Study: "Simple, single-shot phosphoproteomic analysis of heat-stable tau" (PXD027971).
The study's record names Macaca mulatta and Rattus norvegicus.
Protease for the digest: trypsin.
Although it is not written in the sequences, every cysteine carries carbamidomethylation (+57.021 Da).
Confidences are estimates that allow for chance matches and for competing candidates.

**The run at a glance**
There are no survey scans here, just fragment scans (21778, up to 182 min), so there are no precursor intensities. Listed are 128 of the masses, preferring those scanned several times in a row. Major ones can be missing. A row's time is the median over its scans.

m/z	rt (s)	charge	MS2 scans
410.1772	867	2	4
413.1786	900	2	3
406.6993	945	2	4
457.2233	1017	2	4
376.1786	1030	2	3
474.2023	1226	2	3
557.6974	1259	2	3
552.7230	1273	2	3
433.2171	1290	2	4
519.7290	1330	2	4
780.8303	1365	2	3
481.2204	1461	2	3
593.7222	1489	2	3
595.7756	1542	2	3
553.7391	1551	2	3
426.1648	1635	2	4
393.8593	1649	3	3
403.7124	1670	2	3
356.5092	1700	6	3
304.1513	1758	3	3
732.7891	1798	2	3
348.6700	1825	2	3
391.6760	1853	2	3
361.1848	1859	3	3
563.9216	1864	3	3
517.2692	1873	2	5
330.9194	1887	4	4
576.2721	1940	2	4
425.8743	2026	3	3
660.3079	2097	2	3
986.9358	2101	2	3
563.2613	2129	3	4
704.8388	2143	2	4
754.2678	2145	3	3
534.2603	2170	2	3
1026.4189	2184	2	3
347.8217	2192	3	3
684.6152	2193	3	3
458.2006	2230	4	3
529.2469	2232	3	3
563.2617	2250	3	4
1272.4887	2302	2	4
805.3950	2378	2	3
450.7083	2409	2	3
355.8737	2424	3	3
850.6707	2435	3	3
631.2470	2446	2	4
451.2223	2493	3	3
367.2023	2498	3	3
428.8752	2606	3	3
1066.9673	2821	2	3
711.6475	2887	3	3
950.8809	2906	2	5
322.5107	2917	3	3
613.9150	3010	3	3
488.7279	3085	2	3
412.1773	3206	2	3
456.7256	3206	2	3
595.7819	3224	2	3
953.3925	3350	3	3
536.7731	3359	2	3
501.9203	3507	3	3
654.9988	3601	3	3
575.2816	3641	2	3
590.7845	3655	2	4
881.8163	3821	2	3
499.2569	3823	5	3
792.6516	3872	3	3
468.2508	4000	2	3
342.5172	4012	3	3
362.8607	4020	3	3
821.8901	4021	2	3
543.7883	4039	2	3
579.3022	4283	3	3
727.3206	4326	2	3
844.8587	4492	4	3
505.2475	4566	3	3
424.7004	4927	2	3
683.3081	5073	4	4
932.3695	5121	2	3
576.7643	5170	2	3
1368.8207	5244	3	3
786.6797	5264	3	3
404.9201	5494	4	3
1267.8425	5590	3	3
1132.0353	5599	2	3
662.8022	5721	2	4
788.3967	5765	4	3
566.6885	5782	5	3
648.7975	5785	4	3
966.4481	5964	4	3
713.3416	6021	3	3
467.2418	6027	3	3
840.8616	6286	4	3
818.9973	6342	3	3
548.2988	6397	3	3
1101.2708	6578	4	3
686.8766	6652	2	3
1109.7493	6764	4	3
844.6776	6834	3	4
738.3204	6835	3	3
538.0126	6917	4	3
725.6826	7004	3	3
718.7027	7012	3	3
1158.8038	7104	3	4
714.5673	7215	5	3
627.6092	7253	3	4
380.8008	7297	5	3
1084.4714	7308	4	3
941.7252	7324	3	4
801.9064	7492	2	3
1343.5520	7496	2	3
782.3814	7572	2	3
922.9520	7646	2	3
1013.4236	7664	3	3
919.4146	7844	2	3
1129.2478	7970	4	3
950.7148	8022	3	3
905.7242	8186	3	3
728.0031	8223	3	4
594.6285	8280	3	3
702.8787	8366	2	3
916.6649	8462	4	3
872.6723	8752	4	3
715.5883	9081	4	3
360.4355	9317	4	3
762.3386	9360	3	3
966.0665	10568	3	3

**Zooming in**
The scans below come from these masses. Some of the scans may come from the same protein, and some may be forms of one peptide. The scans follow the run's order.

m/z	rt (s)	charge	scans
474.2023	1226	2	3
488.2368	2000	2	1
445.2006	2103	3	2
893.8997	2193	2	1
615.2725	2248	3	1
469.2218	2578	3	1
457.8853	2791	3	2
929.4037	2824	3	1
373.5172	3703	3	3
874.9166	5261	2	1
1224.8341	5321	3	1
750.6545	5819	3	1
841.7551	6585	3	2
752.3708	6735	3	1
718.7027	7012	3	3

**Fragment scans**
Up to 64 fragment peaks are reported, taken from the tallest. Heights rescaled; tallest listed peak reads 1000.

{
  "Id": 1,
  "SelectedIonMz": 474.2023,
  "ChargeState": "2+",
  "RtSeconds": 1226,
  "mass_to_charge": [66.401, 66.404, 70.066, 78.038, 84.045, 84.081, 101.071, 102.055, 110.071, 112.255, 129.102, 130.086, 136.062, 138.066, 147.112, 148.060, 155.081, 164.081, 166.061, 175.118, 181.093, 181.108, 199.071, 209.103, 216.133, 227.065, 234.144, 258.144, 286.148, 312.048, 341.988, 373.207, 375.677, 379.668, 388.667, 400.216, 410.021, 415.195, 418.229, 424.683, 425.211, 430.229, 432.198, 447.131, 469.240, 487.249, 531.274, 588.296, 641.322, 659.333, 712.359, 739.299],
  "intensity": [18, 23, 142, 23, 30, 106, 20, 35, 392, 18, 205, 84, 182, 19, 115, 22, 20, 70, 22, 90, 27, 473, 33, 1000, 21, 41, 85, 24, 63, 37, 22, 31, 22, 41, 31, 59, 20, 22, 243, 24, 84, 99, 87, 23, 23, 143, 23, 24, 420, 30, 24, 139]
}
Proposed sequence: HAPGS[+79.9663]PSSK
Reliability: secure, 98%
Alternative assignments: -
From: Ankyrin 2 (ANK2, F7H4E8)
Assignments: 70.066 is imm(P); 84.081 is imm(K-NH3); 110.071 is imm(H); 129.102 is y1-H2O; 130.086 is y1-NH3; 147.112 is y1; 155.081 is internal-PG; 181.108 is a2; 209.103 is b2; 216.133 is y2-H2O; 234.144 is y2; 400.216 is y4-H2O; 418.229 is y4; 425.211 is p-H3PO4++; 432.198 is b5-H3PO4; 487.249 is y5-H3PO4; 641.322 is y7-H3PO4; 712.359 is y8-H3PO4; 739.299 is y7

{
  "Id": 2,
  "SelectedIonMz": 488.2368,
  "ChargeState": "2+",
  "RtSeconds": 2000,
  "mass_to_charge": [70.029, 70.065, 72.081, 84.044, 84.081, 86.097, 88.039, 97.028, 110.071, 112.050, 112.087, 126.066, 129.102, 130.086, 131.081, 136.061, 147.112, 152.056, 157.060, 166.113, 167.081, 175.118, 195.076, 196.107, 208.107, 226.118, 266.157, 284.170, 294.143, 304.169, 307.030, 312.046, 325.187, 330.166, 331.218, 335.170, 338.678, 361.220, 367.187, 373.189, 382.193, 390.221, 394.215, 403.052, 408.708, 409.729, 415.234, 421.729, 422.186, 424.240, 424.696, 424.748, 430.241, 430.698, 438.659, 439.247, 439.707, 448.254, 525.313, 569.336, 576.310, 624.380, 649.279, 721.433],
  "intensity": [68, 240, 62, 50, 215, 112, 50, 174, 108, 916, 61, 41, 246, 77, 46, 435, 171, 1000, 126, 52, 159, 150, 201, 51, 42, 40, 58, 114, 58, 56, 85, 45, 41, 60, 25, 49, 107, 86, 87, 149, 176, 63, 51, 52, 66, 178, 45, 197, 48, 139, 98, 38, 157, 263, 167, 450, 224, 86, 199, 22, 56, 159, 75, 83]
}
Proposed sequence: SS[+79.9663]PVLQHK
Reliability: favoured, 70%
Alternative assignments: S[+79.9663]SPVLQHK (outside chance, 30%)
From: Coiled-coil domain containing 88A (CCDC88A, A0A1D5RJS9)
Assignments for the first candidate: 70.065 is imm(P); 72.081 is imm(V); 84.044 is imm(Q-NH3); 84.081 is imm(K-NH3); 86.097 is imm(L/I); 110.071 is imm(H); 129.102 is y1-H2O; 130.086 is y1-NH3; 147.112 is y1; 157.060 is b2-H3PO4; 266.157 is y2-H2O; 284.170 is y2; 361.220 is y6++; 394.215 is y3-H2O; 439.247 is p-H3PO4++; 525.313 is y4; 624.380 is y5; 721.433 is y6

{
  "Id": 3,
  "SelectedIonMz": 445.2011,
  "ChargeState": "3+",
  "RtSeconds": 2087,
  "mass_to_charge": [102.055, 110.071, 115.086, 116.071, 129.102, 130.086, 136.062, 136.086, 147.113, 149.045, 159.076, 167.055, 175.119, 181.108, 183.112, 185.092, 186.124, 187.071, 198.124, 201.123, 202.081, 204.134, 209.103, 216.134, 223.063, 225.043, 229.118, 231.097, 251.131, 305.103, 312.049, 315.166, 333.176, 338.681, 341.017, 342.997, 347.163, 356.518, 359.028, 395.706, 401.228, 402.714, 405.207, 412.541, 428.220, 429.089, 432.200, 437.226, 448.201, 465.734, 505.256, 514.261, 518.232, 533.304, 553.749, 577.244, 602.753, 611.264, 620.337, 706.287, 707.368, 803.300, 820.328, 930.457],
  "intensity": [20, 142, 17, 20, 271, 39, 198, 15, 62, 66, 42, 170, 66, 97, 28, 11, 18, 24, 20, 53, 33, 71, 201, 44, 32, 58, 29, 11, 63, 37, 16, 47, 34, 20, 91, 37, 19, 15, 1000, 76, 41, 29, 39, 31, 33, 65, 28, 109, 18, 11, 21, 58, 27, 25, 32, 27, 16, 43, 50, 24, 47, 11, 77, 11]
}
Against scan 1, the neutral mass is about 386.19 Da heavier. Shared peaks include that scan's b2. Shifted by that mass: scan 1's y1 to 533.304 (y4 here), y2 to 620.337 (y5 here).
Proposed sequence: HAPGS[+79.9663]PSSKTER
Reliability: secure, 99%
Alternative assignments: -
From: Ankyrin 2 (ANK2, F7H4E8)
Assignments: 102.055 is imm(E); 110.071 is imm(H); 175.119 is y1; 181.108 is a2; 209.103 is b2; 402.714 is y7++; 405.207 is y3; 412.541 is p-H3PO4+++; 432.200 is b5-H3PO4; 437.226 is y8-H3PO4++; 465.734 is y9-H3PO4++; 514.261 is y10-H3PO4++; 533.304 is y4; 620.337 is y5; 707.368 is y6; 930.457 is y9-H3PO4

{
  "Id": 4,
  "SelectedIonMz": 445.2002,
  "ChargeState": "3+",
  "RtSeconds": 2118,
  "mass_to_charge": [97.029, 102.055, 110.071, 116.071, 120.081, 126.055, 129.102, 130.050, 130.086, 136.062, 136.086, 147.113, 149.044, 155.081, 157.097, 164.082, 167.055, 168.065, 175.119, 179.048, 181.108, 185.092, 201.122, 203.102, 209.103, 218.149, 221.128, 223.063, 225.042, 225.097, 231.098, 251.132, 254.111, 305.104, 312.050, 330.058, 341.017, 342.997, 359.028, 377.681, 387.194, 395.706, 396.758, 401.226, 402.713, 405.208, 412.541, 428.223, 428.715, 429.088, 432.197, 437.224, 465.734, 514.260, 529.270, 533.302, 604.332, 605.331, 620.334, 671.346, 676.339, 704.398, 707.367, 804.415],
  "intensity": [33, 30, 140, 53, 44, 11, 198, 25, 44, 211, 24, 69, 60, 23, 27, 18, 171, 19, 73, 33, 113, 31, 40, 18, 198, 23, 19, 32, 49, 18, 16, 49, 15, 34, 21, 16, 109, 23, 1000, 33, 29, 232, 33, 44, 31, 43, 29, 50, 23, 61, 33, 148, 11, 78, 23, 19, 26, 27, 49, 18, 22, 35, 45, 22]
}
Same precursor as scan 3. Shared peaks include that scan's b2, y1, y3, y4, y5, y6 and y7++.
Proposed sequence: HAPGS[+79.9663]PSSKTER
Reliability: secure, 99%
Alternative assignments: -
From: Ankyrin 2 (ANK2, F7H4E8)
Assignments: 102.055 is imm(E); 110.071 is imm(H); 175.119 is y1; 181.108 is a2; 209.103 is b2; 387.194 is y3-H2O; 402.713 is y7++; 405.208 is y3; 412.541 is p-H3PO4+++; 432.197 is b5-H3PO4; 437.224 is y8-H3PO4++; 465.734 is y9-H3PO4++; 514.260 is y10-H3PO4++; 533.302 is y4; 620.334 is y5; 707.367 is y6; 804.415 is y7

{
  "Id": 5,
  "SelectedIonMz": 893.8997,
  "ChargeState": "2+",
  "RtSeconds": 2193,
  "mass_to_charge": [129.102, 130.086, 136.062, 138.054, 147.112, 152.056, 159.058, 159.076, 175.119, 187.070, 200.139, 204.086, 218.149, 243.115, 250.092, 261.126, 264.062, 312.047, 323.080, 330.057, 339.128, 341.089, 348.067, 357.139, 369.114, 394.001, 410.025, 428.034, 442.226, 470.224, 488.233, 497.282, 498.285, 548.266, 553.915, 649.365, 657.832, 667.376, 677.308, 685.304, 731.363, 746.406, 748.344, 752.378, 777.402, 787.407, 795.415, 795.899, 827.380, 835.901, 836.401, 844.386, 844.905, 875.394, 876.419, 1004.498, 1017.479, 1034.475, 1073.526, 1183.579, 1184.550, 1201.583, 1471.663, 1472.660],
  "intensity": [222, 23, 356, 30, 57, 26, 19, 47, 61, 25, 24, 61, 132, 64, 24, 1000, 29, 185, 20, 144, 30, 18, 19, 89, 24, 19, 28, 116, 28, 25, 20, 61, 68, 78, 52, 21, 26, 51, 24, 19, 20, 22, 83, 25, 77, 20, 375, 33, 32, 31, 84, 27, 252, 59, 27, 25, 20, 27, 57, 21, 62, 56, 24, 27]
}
Proposed sequence: DASTLQS[+79.9663]QKAEGTGDAK
Reliability: secure, 99%
Alternative assignments: -
From: High mobility group nucleosomal binding domain 4 (HMGN4, F7B025)
Assignments: 129.102 is y1-H2O; 130.086 is y1-NH3; 147.112 is y1; 159.076 is a2; 187.070 is b2; 200.139 is y2-H2O; 218.149 is y2; 357.139 is b4-H2O; 470.224 is b5-H2O; 488.233 is b5; 548.266 is y6; 657.832 is y13-H3PO4++; 677.308 is y7; 748.344 is y8; 827.380 is y16-H2O++; 844.905 is p-H3PO4++; 1004.498 is y10; 1073.526 is y11-H3PO4; 1201.583 is y12-H3PO4; 1471.663 is b15-H3PO4; 1472.660 is b15-H3PO4 isotope

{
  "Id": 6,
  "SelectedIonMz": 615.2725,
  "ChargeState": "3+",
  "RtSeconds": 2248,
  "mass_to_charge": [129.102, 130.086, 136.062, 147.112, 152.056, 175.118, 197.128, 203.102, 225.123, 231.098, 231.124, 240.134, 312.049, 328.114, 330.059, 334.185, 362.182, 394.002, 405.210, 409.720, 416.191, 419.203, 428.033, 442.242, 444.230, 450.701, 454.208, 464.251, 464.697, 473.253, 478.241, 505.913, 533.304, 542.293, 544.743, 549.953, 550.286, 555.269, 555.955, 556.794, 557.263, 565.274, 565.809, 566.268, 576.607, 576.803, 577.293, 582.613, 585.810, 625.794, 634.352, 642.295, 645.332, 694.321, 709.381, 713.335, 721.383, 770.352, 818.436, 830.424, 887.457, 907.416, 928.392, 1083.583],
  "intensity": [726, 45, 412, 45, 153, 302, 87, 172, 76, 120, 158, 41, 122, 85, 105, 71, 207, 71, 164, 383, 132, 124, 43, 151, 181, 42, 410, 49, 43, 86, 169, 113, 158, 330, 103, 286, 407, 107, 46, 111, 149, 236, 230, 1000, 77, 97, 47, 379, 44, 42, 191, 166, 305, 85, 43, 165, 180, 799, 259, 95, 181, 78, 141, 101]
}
Proposed sequence: TEKHS[+79.9663]PVS[+79.9663]PSTKTER
Reliability: secure, 99%
Alternative assignments: -
From: Ankyrin 2 (ANK2, F7H4E8)
Assignments: 175.118 is y1; 203.102 is a2; 231.098 is b2; 405.210 is y3; 409.720 is y7++; 444.230 is y8-H3PO4++; 464.697 is b8-H3PO4++; 478.241 is b4-H2O; 533.304 is y4; 542.293 is y10-H3PO4++; 565.274 is b5-H3PO4; 582.613 is p-H3PO4+++; 625.794 is y11-H3PO4++; 634.352 is y5; 694.321 is y12-H3PO4++; 721.383 is y6; 818.436 is y7; 887.457 is y8-H3PO4; 928.392 is b8-H3PO4; 1083.583 is y10-H3PO4

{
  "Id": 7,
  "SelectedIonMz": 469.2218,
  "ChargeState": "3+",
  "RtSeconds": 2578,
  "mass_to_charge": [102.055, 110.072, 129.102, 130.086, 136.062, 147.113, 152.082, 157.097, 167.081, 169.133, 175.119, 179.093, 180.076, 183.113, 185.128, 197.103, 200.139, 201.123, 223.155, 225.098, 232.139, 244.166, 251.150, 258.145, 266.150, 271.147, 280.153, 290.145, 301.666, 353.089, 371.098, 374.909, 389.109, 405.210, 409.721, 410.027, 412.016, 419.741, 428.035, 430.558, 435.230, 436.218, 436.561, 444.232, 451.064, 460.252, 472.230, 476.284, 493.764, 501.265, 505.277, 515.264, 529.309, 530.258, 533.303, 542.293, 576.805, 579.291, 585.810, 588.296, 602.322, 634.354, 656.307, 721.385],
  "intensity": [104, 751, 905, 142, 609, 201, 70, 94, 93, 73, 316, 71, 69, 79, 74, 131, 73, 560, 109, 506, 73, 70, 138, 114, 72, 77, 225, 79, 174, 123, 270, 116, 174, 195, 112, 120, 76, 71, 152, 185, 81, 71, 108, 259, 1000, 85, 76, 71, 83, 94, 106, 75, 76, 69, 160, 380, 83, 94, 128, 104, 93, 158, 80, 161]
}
Relative to scan 6, the neutral mass is about 438.15 Da lighter. Shared peaks include that scan's y1, y3, y4, y5, y6 and y7++.
Proposed sequence: HSPVS[+79.9663]PSTKTER
Reliability: secure, 99%
Alternative assignments: -
From: Ankyrin 2 (ANK2, F7H4E8)
Assignments: 102.055 is imm(E); 110.072 is imm(H); 175.119 is y1; 197.103 is a2; 225.098 is b2; 405.210 is y3; 409.721 is y7++; 436.561 is p-H3PO4+++; 444.232 is y8-H3PO4++; 493.764 is y9-H3PO4++; 533.303 is y4; 542.293 is y10-H3PO4++; 585.810 is y11-H3PO4++; 634.354 is y5; 721.385 is y6

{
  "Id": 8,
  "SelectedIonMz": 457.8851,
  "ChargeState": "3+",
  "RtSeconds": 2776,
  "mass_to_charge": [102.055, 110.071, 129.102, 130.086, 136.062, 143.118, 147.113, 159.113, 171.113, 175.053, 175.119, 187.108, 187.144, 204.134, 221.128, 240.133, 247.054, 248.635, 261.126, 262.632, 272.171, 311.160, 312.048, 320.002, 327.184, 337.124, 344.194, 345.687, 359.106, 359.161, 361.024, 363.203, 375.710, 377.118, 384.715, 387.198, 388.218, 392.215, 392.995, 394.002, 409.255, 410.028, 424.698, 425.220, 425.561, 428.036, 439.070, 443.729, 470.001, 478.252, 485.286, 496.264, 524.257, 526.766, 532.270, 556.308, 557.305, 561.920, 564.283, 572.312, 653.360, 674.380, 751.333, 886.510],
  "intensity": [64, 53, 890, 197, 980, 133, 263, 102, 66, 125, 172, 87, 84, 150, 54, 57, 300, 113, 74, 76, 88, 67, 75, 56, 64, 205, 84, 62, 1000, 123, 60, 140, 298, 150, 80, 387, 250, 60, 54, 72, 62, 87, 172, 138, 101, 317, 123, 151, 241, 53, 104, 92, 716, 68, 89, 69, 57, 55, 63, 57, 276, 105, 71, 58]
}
Proposed sequence: TERHPPVS[+79.9663]PSGK
Reliability: secure, 99%
Alternative assignments: -
From: Ankyrin 2 (ANK2, F7H4E8)
Assignments: 102.055 is imm(E); 110.071 is imm(H); 129.102 is y1-H2O; 130.086 is y1-NH3; 147.113 is y1; 187.108 is y2-NH3; 204.134 is y2; 262.632 is b4++; 311.160 is b5++; 327.184 is y7-H3PO4++; 375.710 is y8-H3PO4++; 387.198 is b3; 388.218 is y4; 424.698 is y8++; 443.729 is b8-H3PO4++; 496.264 is a4; 524.257 is b4; 556.308 is y6-H3PO4; 564.283 is b11-H3PO4++; 653.360 is y7-H3PO4; 751.333 is y7

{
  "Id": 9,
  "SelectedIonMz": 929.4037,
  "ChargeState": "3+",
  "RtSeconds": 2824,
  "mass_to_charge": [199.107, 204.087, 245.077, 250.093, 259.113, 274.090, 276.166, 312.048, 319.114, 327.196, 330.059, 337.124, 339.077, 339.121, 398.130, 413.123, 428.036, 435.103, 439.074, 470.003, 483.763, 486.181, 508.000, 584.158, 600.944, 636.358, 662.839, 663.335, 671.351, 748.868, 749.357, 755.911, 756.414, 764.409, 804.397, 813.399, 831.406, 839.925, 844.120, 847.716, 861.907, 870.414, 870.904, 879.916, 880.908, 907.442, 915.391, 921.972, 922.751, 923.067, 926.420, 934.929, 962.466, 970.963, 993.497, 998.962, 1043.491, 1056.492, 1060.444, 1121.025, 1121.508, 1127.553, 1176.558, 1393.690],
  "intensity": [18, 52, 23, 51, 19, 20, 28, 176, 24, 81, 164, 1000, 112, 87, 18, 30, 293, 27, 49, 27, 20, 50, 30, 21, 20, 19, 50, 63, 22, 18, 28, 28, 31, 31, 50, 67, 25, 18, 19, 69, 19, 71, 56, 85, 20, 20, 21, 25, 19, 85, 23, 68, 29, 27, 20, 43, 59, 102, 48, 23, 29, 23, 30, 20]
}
Proposed sequence: unassigned

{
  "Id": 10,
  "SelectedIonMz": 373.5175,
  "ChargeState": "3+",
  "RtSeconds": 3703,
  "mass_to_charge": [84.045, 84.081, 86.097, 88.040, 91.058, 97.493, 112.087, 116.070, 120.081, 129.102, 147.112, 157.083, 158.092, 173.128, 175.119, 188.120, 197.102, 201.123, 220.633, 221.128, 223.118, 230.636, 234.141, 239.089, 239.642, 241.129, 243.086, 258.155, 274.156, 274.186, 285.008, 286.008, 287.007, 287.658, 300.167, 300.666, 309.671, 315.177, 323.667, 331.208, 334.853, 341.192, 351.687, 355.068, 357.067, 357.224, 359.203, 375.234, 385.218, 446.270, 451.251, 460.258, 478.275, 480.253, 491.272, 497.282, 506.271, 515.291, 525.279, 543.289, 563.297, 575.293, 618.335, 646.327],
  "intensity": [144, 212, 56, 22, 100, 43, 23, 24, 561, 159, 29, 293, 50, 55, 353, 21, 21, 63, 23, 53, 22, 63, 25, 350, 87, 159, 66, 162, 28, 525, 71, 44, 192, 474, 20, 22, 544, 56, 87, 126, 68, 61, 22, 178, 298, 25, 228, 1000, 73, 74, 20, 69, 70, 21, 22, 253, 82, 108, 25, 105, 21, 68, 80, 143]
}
Proposed sequence: TRTFS[+79.9663]ATVR
Reliability: secure, 99%
Alternative assignments: -
From: Calcium-regulated heat-stable protein 1 (CARHSP1, F7F6H6)
Assignments: 112.087 is imm(R-NH3); 120.081 is imm(F); 158.092 is y1-NH3; 173.128 is internal-TV-CO; 175.119 is y1; 188.120 is y3++; 201.123 is internal-TV; 241.129 is b2-NH3; 258.155 is b2; 274.186 is y2; 323.667 is b6-H3PO4++; 331.208 is a3; 341.192 is b3-H2O; 357.224 is y3-H2O; 359.203 is b3; 375.234 is y3; 446.270 is y4; 460.258 is y8-H3PO4++; 478.275 is a4; 506.271 is b4; 515.291 is y5-H3PO4; 575.293 is b5-H3PO4; 646.327 is b6-H3PO4

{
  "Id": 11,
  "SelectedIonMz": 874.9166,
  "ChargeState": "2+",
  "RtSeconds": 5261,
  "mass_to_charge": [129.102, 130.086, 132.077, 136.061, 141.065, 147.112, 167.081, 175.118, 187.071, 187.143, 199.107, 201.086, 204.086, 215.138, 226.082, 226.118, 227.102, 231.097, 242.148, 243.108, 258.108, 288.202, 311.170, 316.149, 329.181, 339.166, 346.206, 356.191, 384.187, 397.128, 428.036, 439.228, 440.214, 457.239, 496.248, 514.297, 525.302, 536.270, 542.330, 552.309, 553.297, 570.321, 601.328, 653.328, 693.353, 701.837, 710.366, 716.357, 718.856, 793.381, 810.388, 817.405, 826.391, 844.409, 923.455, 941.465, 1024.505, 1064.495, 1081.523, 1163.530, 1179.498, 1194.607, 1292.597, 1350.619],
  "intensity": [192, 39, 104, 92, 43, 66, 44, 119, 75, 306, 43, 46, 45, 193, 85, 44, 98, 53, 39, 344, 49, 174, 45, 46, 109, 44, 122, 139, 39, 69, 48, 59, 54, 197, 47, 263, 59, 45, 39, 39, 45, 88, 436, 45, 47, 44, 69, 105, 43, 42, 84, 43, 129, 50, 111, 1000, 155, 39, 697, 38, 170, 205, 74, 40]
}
Proposed sequence: TLNQLGT[+79.9663]PQDSPELR
Reliability: secure, 99%
Alternative assignments: -
From: Syntaxin-7 (STX7, F7ATP9)
Assignments: 175.118 is y1; 187.143 is a2; 199.107 is internal-PE-CO; 215.138 is b2; 226.118 is internal-PQ; 227.102 is internal-PE; 242.148 is internal-QL; 243.108 is internal-NQ; 288.202 is y2; 311.170 is b3-H2O; 329.181 is b3; 356.191 is internal-LNQ; 439.228 is b4-H2O; 440.214 is b4-NH3; 457.239 is b4; 514.297 is y4; 542.330 is a5; 552.309 is b5-H2O; 553.297 is b5-NH3; 570.321 is b5; 601.328 is y5; 716.357 is y6; 718.856 is y13-H3PO4++; 844.409 is y7; 923.455 is y8-H2O; 941.465 is y8; 1024.505 is y9-H3PO4; 1081.523 is y10-H3PO4; 1179.498 is y10; 1194.607 is y11-H3PO4

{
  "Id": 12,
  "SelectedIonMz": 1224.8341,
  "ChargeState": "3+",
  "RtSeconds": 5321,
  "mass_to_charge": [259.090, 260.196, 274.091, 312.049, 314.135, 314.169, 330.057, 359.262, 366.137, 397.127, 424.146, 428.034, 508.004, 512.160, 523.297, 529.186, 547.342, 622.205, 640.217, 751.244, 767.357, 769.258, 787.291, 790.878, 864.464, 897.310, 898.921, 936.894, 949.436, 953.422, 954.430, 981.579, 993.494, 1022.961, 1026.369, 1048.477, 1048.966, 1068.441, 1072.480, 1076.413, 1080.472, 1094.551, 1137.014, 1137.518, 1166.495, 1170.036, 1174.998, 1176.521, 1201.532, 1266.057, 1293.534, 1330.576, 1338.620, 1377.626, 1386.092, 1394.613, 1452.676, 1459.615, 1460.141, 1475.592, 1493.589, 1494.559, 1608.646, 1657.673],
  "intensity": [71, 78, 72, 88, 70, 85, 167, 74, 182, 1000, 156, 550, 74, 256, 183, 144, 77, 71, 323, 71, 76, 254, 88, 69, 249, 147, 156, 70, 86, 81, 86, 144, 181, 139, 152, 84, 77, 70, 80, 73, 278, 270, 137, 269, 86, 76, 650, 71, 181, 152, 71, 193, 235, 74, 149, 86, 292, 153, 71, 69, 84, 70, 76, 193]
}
Proposed sequence: ESES[+79.9663]DQEQEEEIDM[+15.9949]TSEKNDETESTETSVLK
Reliability: uncertain, 50%
Alternative assignments: ES[+79.9663]ESDQEQEEEIDM[+15.9949]TSEKNDETESTETSVLK (outside chance, 35%)
From: Ankyrin 2 (ANK2, F7H4E8)
Assignments for the first candidate: 260.196 is y2; 359.262 is y3; 547.342 is y5; 790.878 is y14++; 864.464 is y8; 898.921 is y16++; 949.436 is y17++; 993.494 is y9; 1022.961 is y18++; 1048.477 is y19-CH4SO++; 1080.472 is y19++; 1094.551 is y10; 1137.014 is y20++; 1137.518 is y20++ isotope; 1201.532 is y21++; 1266.057 is y22++; 1330.576 is y23++; 1338.620 is y12; 1386.092 is y24-NH3++; 1394.613 is y24++; 1452.676 is y13

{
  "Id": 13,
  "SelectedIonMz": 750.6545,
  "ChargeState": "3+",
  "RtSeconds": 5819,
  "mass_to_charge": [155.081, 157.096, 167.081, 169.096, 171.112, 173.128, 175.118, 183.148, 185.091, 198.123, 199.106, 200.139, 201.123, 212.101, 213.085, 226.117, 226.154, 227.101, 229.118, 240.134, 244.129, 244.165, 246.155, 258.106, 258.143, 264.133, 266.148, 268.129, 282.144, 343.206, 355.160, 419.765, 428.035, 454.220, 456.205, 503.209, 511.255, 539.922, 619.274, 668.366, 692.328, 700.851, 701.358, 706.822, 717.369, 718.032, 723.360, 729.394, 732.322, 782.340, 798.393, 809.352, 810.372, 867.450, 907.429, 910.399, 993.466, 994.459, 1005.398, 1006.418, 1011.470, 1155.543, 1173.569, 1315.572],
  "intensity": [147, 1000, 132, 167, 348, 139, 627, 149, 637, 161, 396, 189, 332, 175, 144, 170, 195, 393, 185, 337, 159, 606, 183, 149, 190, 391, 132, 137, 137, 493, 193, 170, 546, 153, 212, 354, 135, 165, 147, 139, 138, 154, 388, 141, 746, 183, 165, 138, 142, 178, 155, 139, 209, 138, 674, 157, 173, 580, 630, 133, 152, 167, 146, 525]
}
Proposed sequence: TPEQYYQTFSPSSSHS[+79.9663]PAR
Reliability: favoured, 65%
Alternative assignments: TPEQYYQTFSPSSS[+79.9663]HSPAR (outside chance, 15%); TPEQYYQTFSPSS[+79.9663]SHSPAR (outside chance, 15%)
From: Retinoic acid induced 1 (Rai1, A0A0G2K4G0, Rattus norvegicus)
Assignments for the first candidate: 171.112 is a2; 175.118 is y1; 199.106 is b2; 246.155 is y2; 343.206 is y3; 355.160 is internal-PEQ; 454.220 is y9-H3PO4++; 456.205 is b4; 503.209 is y9++; 619.274 is b5; 723.360 is y7-H3PO4; 782.340 is b6; 810.372 is y8-H3PO4; 907.429 is y9-H3PO4; 910.399 is b7; 994.459 is y10-H3PO4; 1005.398 is y9

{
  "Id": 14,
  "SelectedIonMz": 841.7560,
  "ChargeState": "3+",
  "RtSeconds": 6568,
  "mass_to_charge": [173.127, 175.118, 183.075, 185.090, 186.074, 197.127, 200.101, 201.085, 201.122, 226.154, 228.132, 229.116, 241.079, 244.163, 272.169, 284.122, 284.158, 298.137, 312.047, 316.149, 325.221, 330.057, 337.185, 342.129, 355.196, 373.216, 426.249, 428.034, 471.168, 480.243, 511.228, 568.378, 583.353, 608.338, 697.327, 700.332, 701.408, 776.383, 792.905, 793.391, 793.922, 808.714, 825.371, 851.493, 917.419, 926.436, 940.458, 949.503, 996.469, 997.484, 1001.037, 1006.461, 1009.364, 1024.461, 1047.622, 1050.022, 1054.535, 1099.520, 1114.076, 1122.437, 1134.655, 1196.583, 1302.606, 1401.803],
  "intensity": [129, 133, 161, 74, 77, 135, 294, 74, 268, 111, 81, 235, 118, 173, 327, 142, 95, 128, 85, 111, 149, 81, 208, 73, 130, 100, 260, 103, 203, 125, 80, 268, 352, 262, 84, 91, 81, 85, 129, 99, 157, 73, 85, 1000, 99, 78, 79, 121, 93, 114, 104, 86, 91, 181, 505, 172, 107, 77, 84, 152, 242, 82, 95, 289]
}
Proposed sequence: AQAGGGS[+79.9663]PTSDLPGLSPVPGEPVKPK
Reliability: favoured, 75%
Alternative assignments: AQAGGGSPTS[+79.9663]DLPGLSPVPGEPVKPK (outside chance, 10%); AQAGGGSPT[+79.9663]SDLPGLSPVPGEPVKPK (outside chance, 5%)
From: Regulator of G-protein signaling 12 (RGS12, A0A1D5QJ26)
Assignments for the first candidate: 183.075 is b2-NH3; 200.101 is b2; 226.154 is y2-H2O; 244.163 is y2; 284.122 is internal-PGE; 284.158 is internal-SPV; 298.137 is internal-SDL-H2O; 316.149 is internal-SDL; 325.221 is internal-PVK; 355.196 is internal-PGLS; 426.249 is y8++; 480.243 is internal-PVPGE; 511.228 is b7-H3PO4; 568.378 is y5; 608.338 is internal-PGEPVK; 701.408 is y14++; 851.493 is y8; 949.503 is y19-NH3++; 1009.364 is b11; 1024.461 is b12-H3PO4; 1047.622 is y10; 1122.437 is b12; 1134.655 is y11; 1401.803 is y14

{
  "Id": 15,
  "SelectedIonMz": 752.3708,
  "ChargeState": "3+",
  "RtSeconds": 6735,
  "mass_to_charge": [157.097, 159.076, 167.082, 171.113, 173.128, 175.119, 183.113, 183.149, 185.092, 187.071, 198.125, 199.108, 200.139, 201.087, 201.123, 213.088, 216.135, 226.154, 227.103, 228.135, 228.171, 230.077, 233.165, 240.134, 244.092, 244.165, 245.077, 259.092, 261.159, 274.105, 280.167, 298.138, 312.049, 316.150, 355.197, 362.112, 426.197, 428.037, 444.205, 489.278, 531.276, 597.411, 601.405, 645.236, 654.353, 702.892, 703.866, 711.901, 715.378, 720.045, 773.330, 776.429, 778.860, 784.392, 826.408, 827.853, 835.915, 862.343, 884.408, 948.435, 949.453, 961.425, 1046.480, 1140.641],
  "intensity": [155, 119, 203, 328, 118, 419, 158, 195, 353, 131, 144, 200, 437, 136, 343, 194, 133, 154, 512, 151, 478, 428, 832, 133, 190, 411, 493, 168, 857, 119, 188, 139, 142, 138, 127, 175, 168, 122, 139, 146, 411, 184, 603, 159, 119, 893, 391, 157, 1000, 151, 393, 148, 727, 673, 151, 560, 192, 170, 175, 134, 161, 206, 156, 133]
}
Proposed sequence: FLVKIPEESSDKS[+79.9663]PETVNR
Reliability: probable, 85%
Alternative assignments: something unlisted (outside chance, 15%)
From: Muscular LMNA interacting protein (MLIP, F7EI76)
Assignments: 175.119 is y1; 233.165 is a2; 261.159 is b2; 444.205 is internal-ETVN; 489.278 is y4; 601.405 is b5; 645.236 is internal-PEESSD; 715.378 is y6; 778.860 is y14-H3PO4++; 784.392 is y7-H3PO4; 827.853 is y14++; 884.408 is y15++; 948.435 is y16++

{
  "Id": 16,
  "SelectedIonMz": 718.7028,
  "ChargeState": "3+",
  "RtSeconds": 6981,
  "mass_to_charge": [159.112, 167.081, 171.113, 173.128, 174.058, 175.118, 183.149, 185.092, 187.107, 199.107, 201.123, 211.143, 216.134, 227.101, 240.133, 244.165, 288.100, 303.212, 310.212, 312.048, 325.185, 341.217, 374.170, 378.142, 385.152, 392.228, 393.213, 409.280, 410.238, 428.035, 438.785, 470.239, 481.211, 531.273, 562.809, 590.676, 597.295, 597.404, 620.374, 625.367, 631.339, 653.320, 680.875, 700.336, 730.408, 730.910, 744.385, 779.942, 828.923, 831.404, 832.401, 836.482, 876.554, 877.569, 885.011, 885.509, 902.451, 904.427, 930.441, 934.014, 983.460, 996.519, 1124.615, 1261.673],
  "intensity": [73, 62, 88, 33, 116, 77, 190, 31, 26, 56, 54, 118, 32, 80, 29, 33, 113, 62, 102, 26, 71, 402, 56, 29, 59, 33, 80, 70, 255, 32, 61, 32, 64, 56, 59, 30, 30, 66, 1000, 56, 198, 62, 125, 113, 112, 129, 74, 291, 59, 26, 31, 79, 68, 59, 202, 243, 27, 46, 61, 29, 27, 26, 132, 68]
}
Proposed sequence: [+42.0106]-MNPIVVVHGGGAGPIS[+79.9663]KDRK
Reliability: probable, 90%
Alternative assignments: -
From: Isoaspartyl peptidase/L-asparaginase (ASRGL1, F6SYY2)
Assignments: 174.058 is b1; 288.100 is b2; 303.212 is y2; 310.212 is internal-PIV; 325.185 is internal-NPI; 378.142 is internal-PIS[+79.9663]; 385.152 is b3; 409.280 is internal-PIVV; 481.211 is b4-NH3; 562.809 is y12-H3PO4++; 597.295 is b5; 631.339 is y13-H3PO4++; 680.875 is y14-H3PO4++; 730.408 is y15-H3PO4++; 730.910 is y15-H3PO4++ isotope; 779.942 is y16-H3PO4++; 828.923 is y16++; 836.482 is y17-H3PO4++; 885.011 is y18-H3PO4++; 885.509 is y18-H3PO4++ isotope; 934.014 is y18++; 1124.615 is y12-H3PO4; 1261.673 is y13-H3PO4

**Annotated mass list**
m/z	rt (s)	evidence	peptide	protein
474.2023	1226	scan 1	HAPGS[+79.9663]PSSK	ANK2
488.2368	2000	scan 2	SS[+79.9663]PVLQHK (site uncertain)	CCDC88A
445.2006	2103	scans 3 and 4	HAPGS[+79.9663]PSSKTER	ANK2
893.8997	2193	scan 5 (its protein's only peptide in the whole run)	DASTLQS[+79.9663]QKAEGTGDAK	HMGN4 (rests on one peptide)
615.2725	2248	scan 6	TEKHS[+79.9663]PVS[+79.9663]PSTKTER	ANK2
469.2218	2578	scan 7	HSPVS[+79.9663]PSTKTER	ANK2
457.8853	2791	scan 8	TERHPPVS[+79.9663]PSGK	ANK2
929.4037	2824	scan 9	unknown	-
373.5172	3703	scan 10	TRTFS[+79.9663]ATVR	CARHSP1
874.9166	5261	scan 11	TLNQLGT[+79.9663]PQDSPELR	STX7
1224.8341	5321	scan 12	ESES[+79.9663]DQEQEEEIDM[+15.9949]TSEKNDETESTETSVLK (site uncertain)	ANK2
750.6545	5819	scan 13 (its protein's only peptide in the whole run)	TPEQYYQTFSPSSSHS[+79.9663]PAR (site uncertain)	Rai1 (rests on one peptide)
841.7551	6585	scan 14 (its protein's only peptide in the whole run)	AQAGGGS[+79.9663]PTSDLPGLSPVPGEPVKPK (site uncertain)	RGS12 (rests on one peptide)
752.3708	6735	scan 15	FLVKIPEESSDKS[+79.9663]PETVNR	MLIP
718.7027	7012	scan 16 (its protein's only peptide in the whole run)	[+42.0106]-MNPIVVVHGGGAGPIS[+79.9663]KDRK	ASRGL1 (rests on one peptide)

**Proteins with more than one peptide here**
- Scans 1, 3, 4, 6, 7, 8 and 12: 6 peptides of Ankyrin 2 (ANK2, F7H4E8). These scans cover residues 1473-1503, 1814-1825, 1871-1885 and 1894-1905 of its 4045 residues.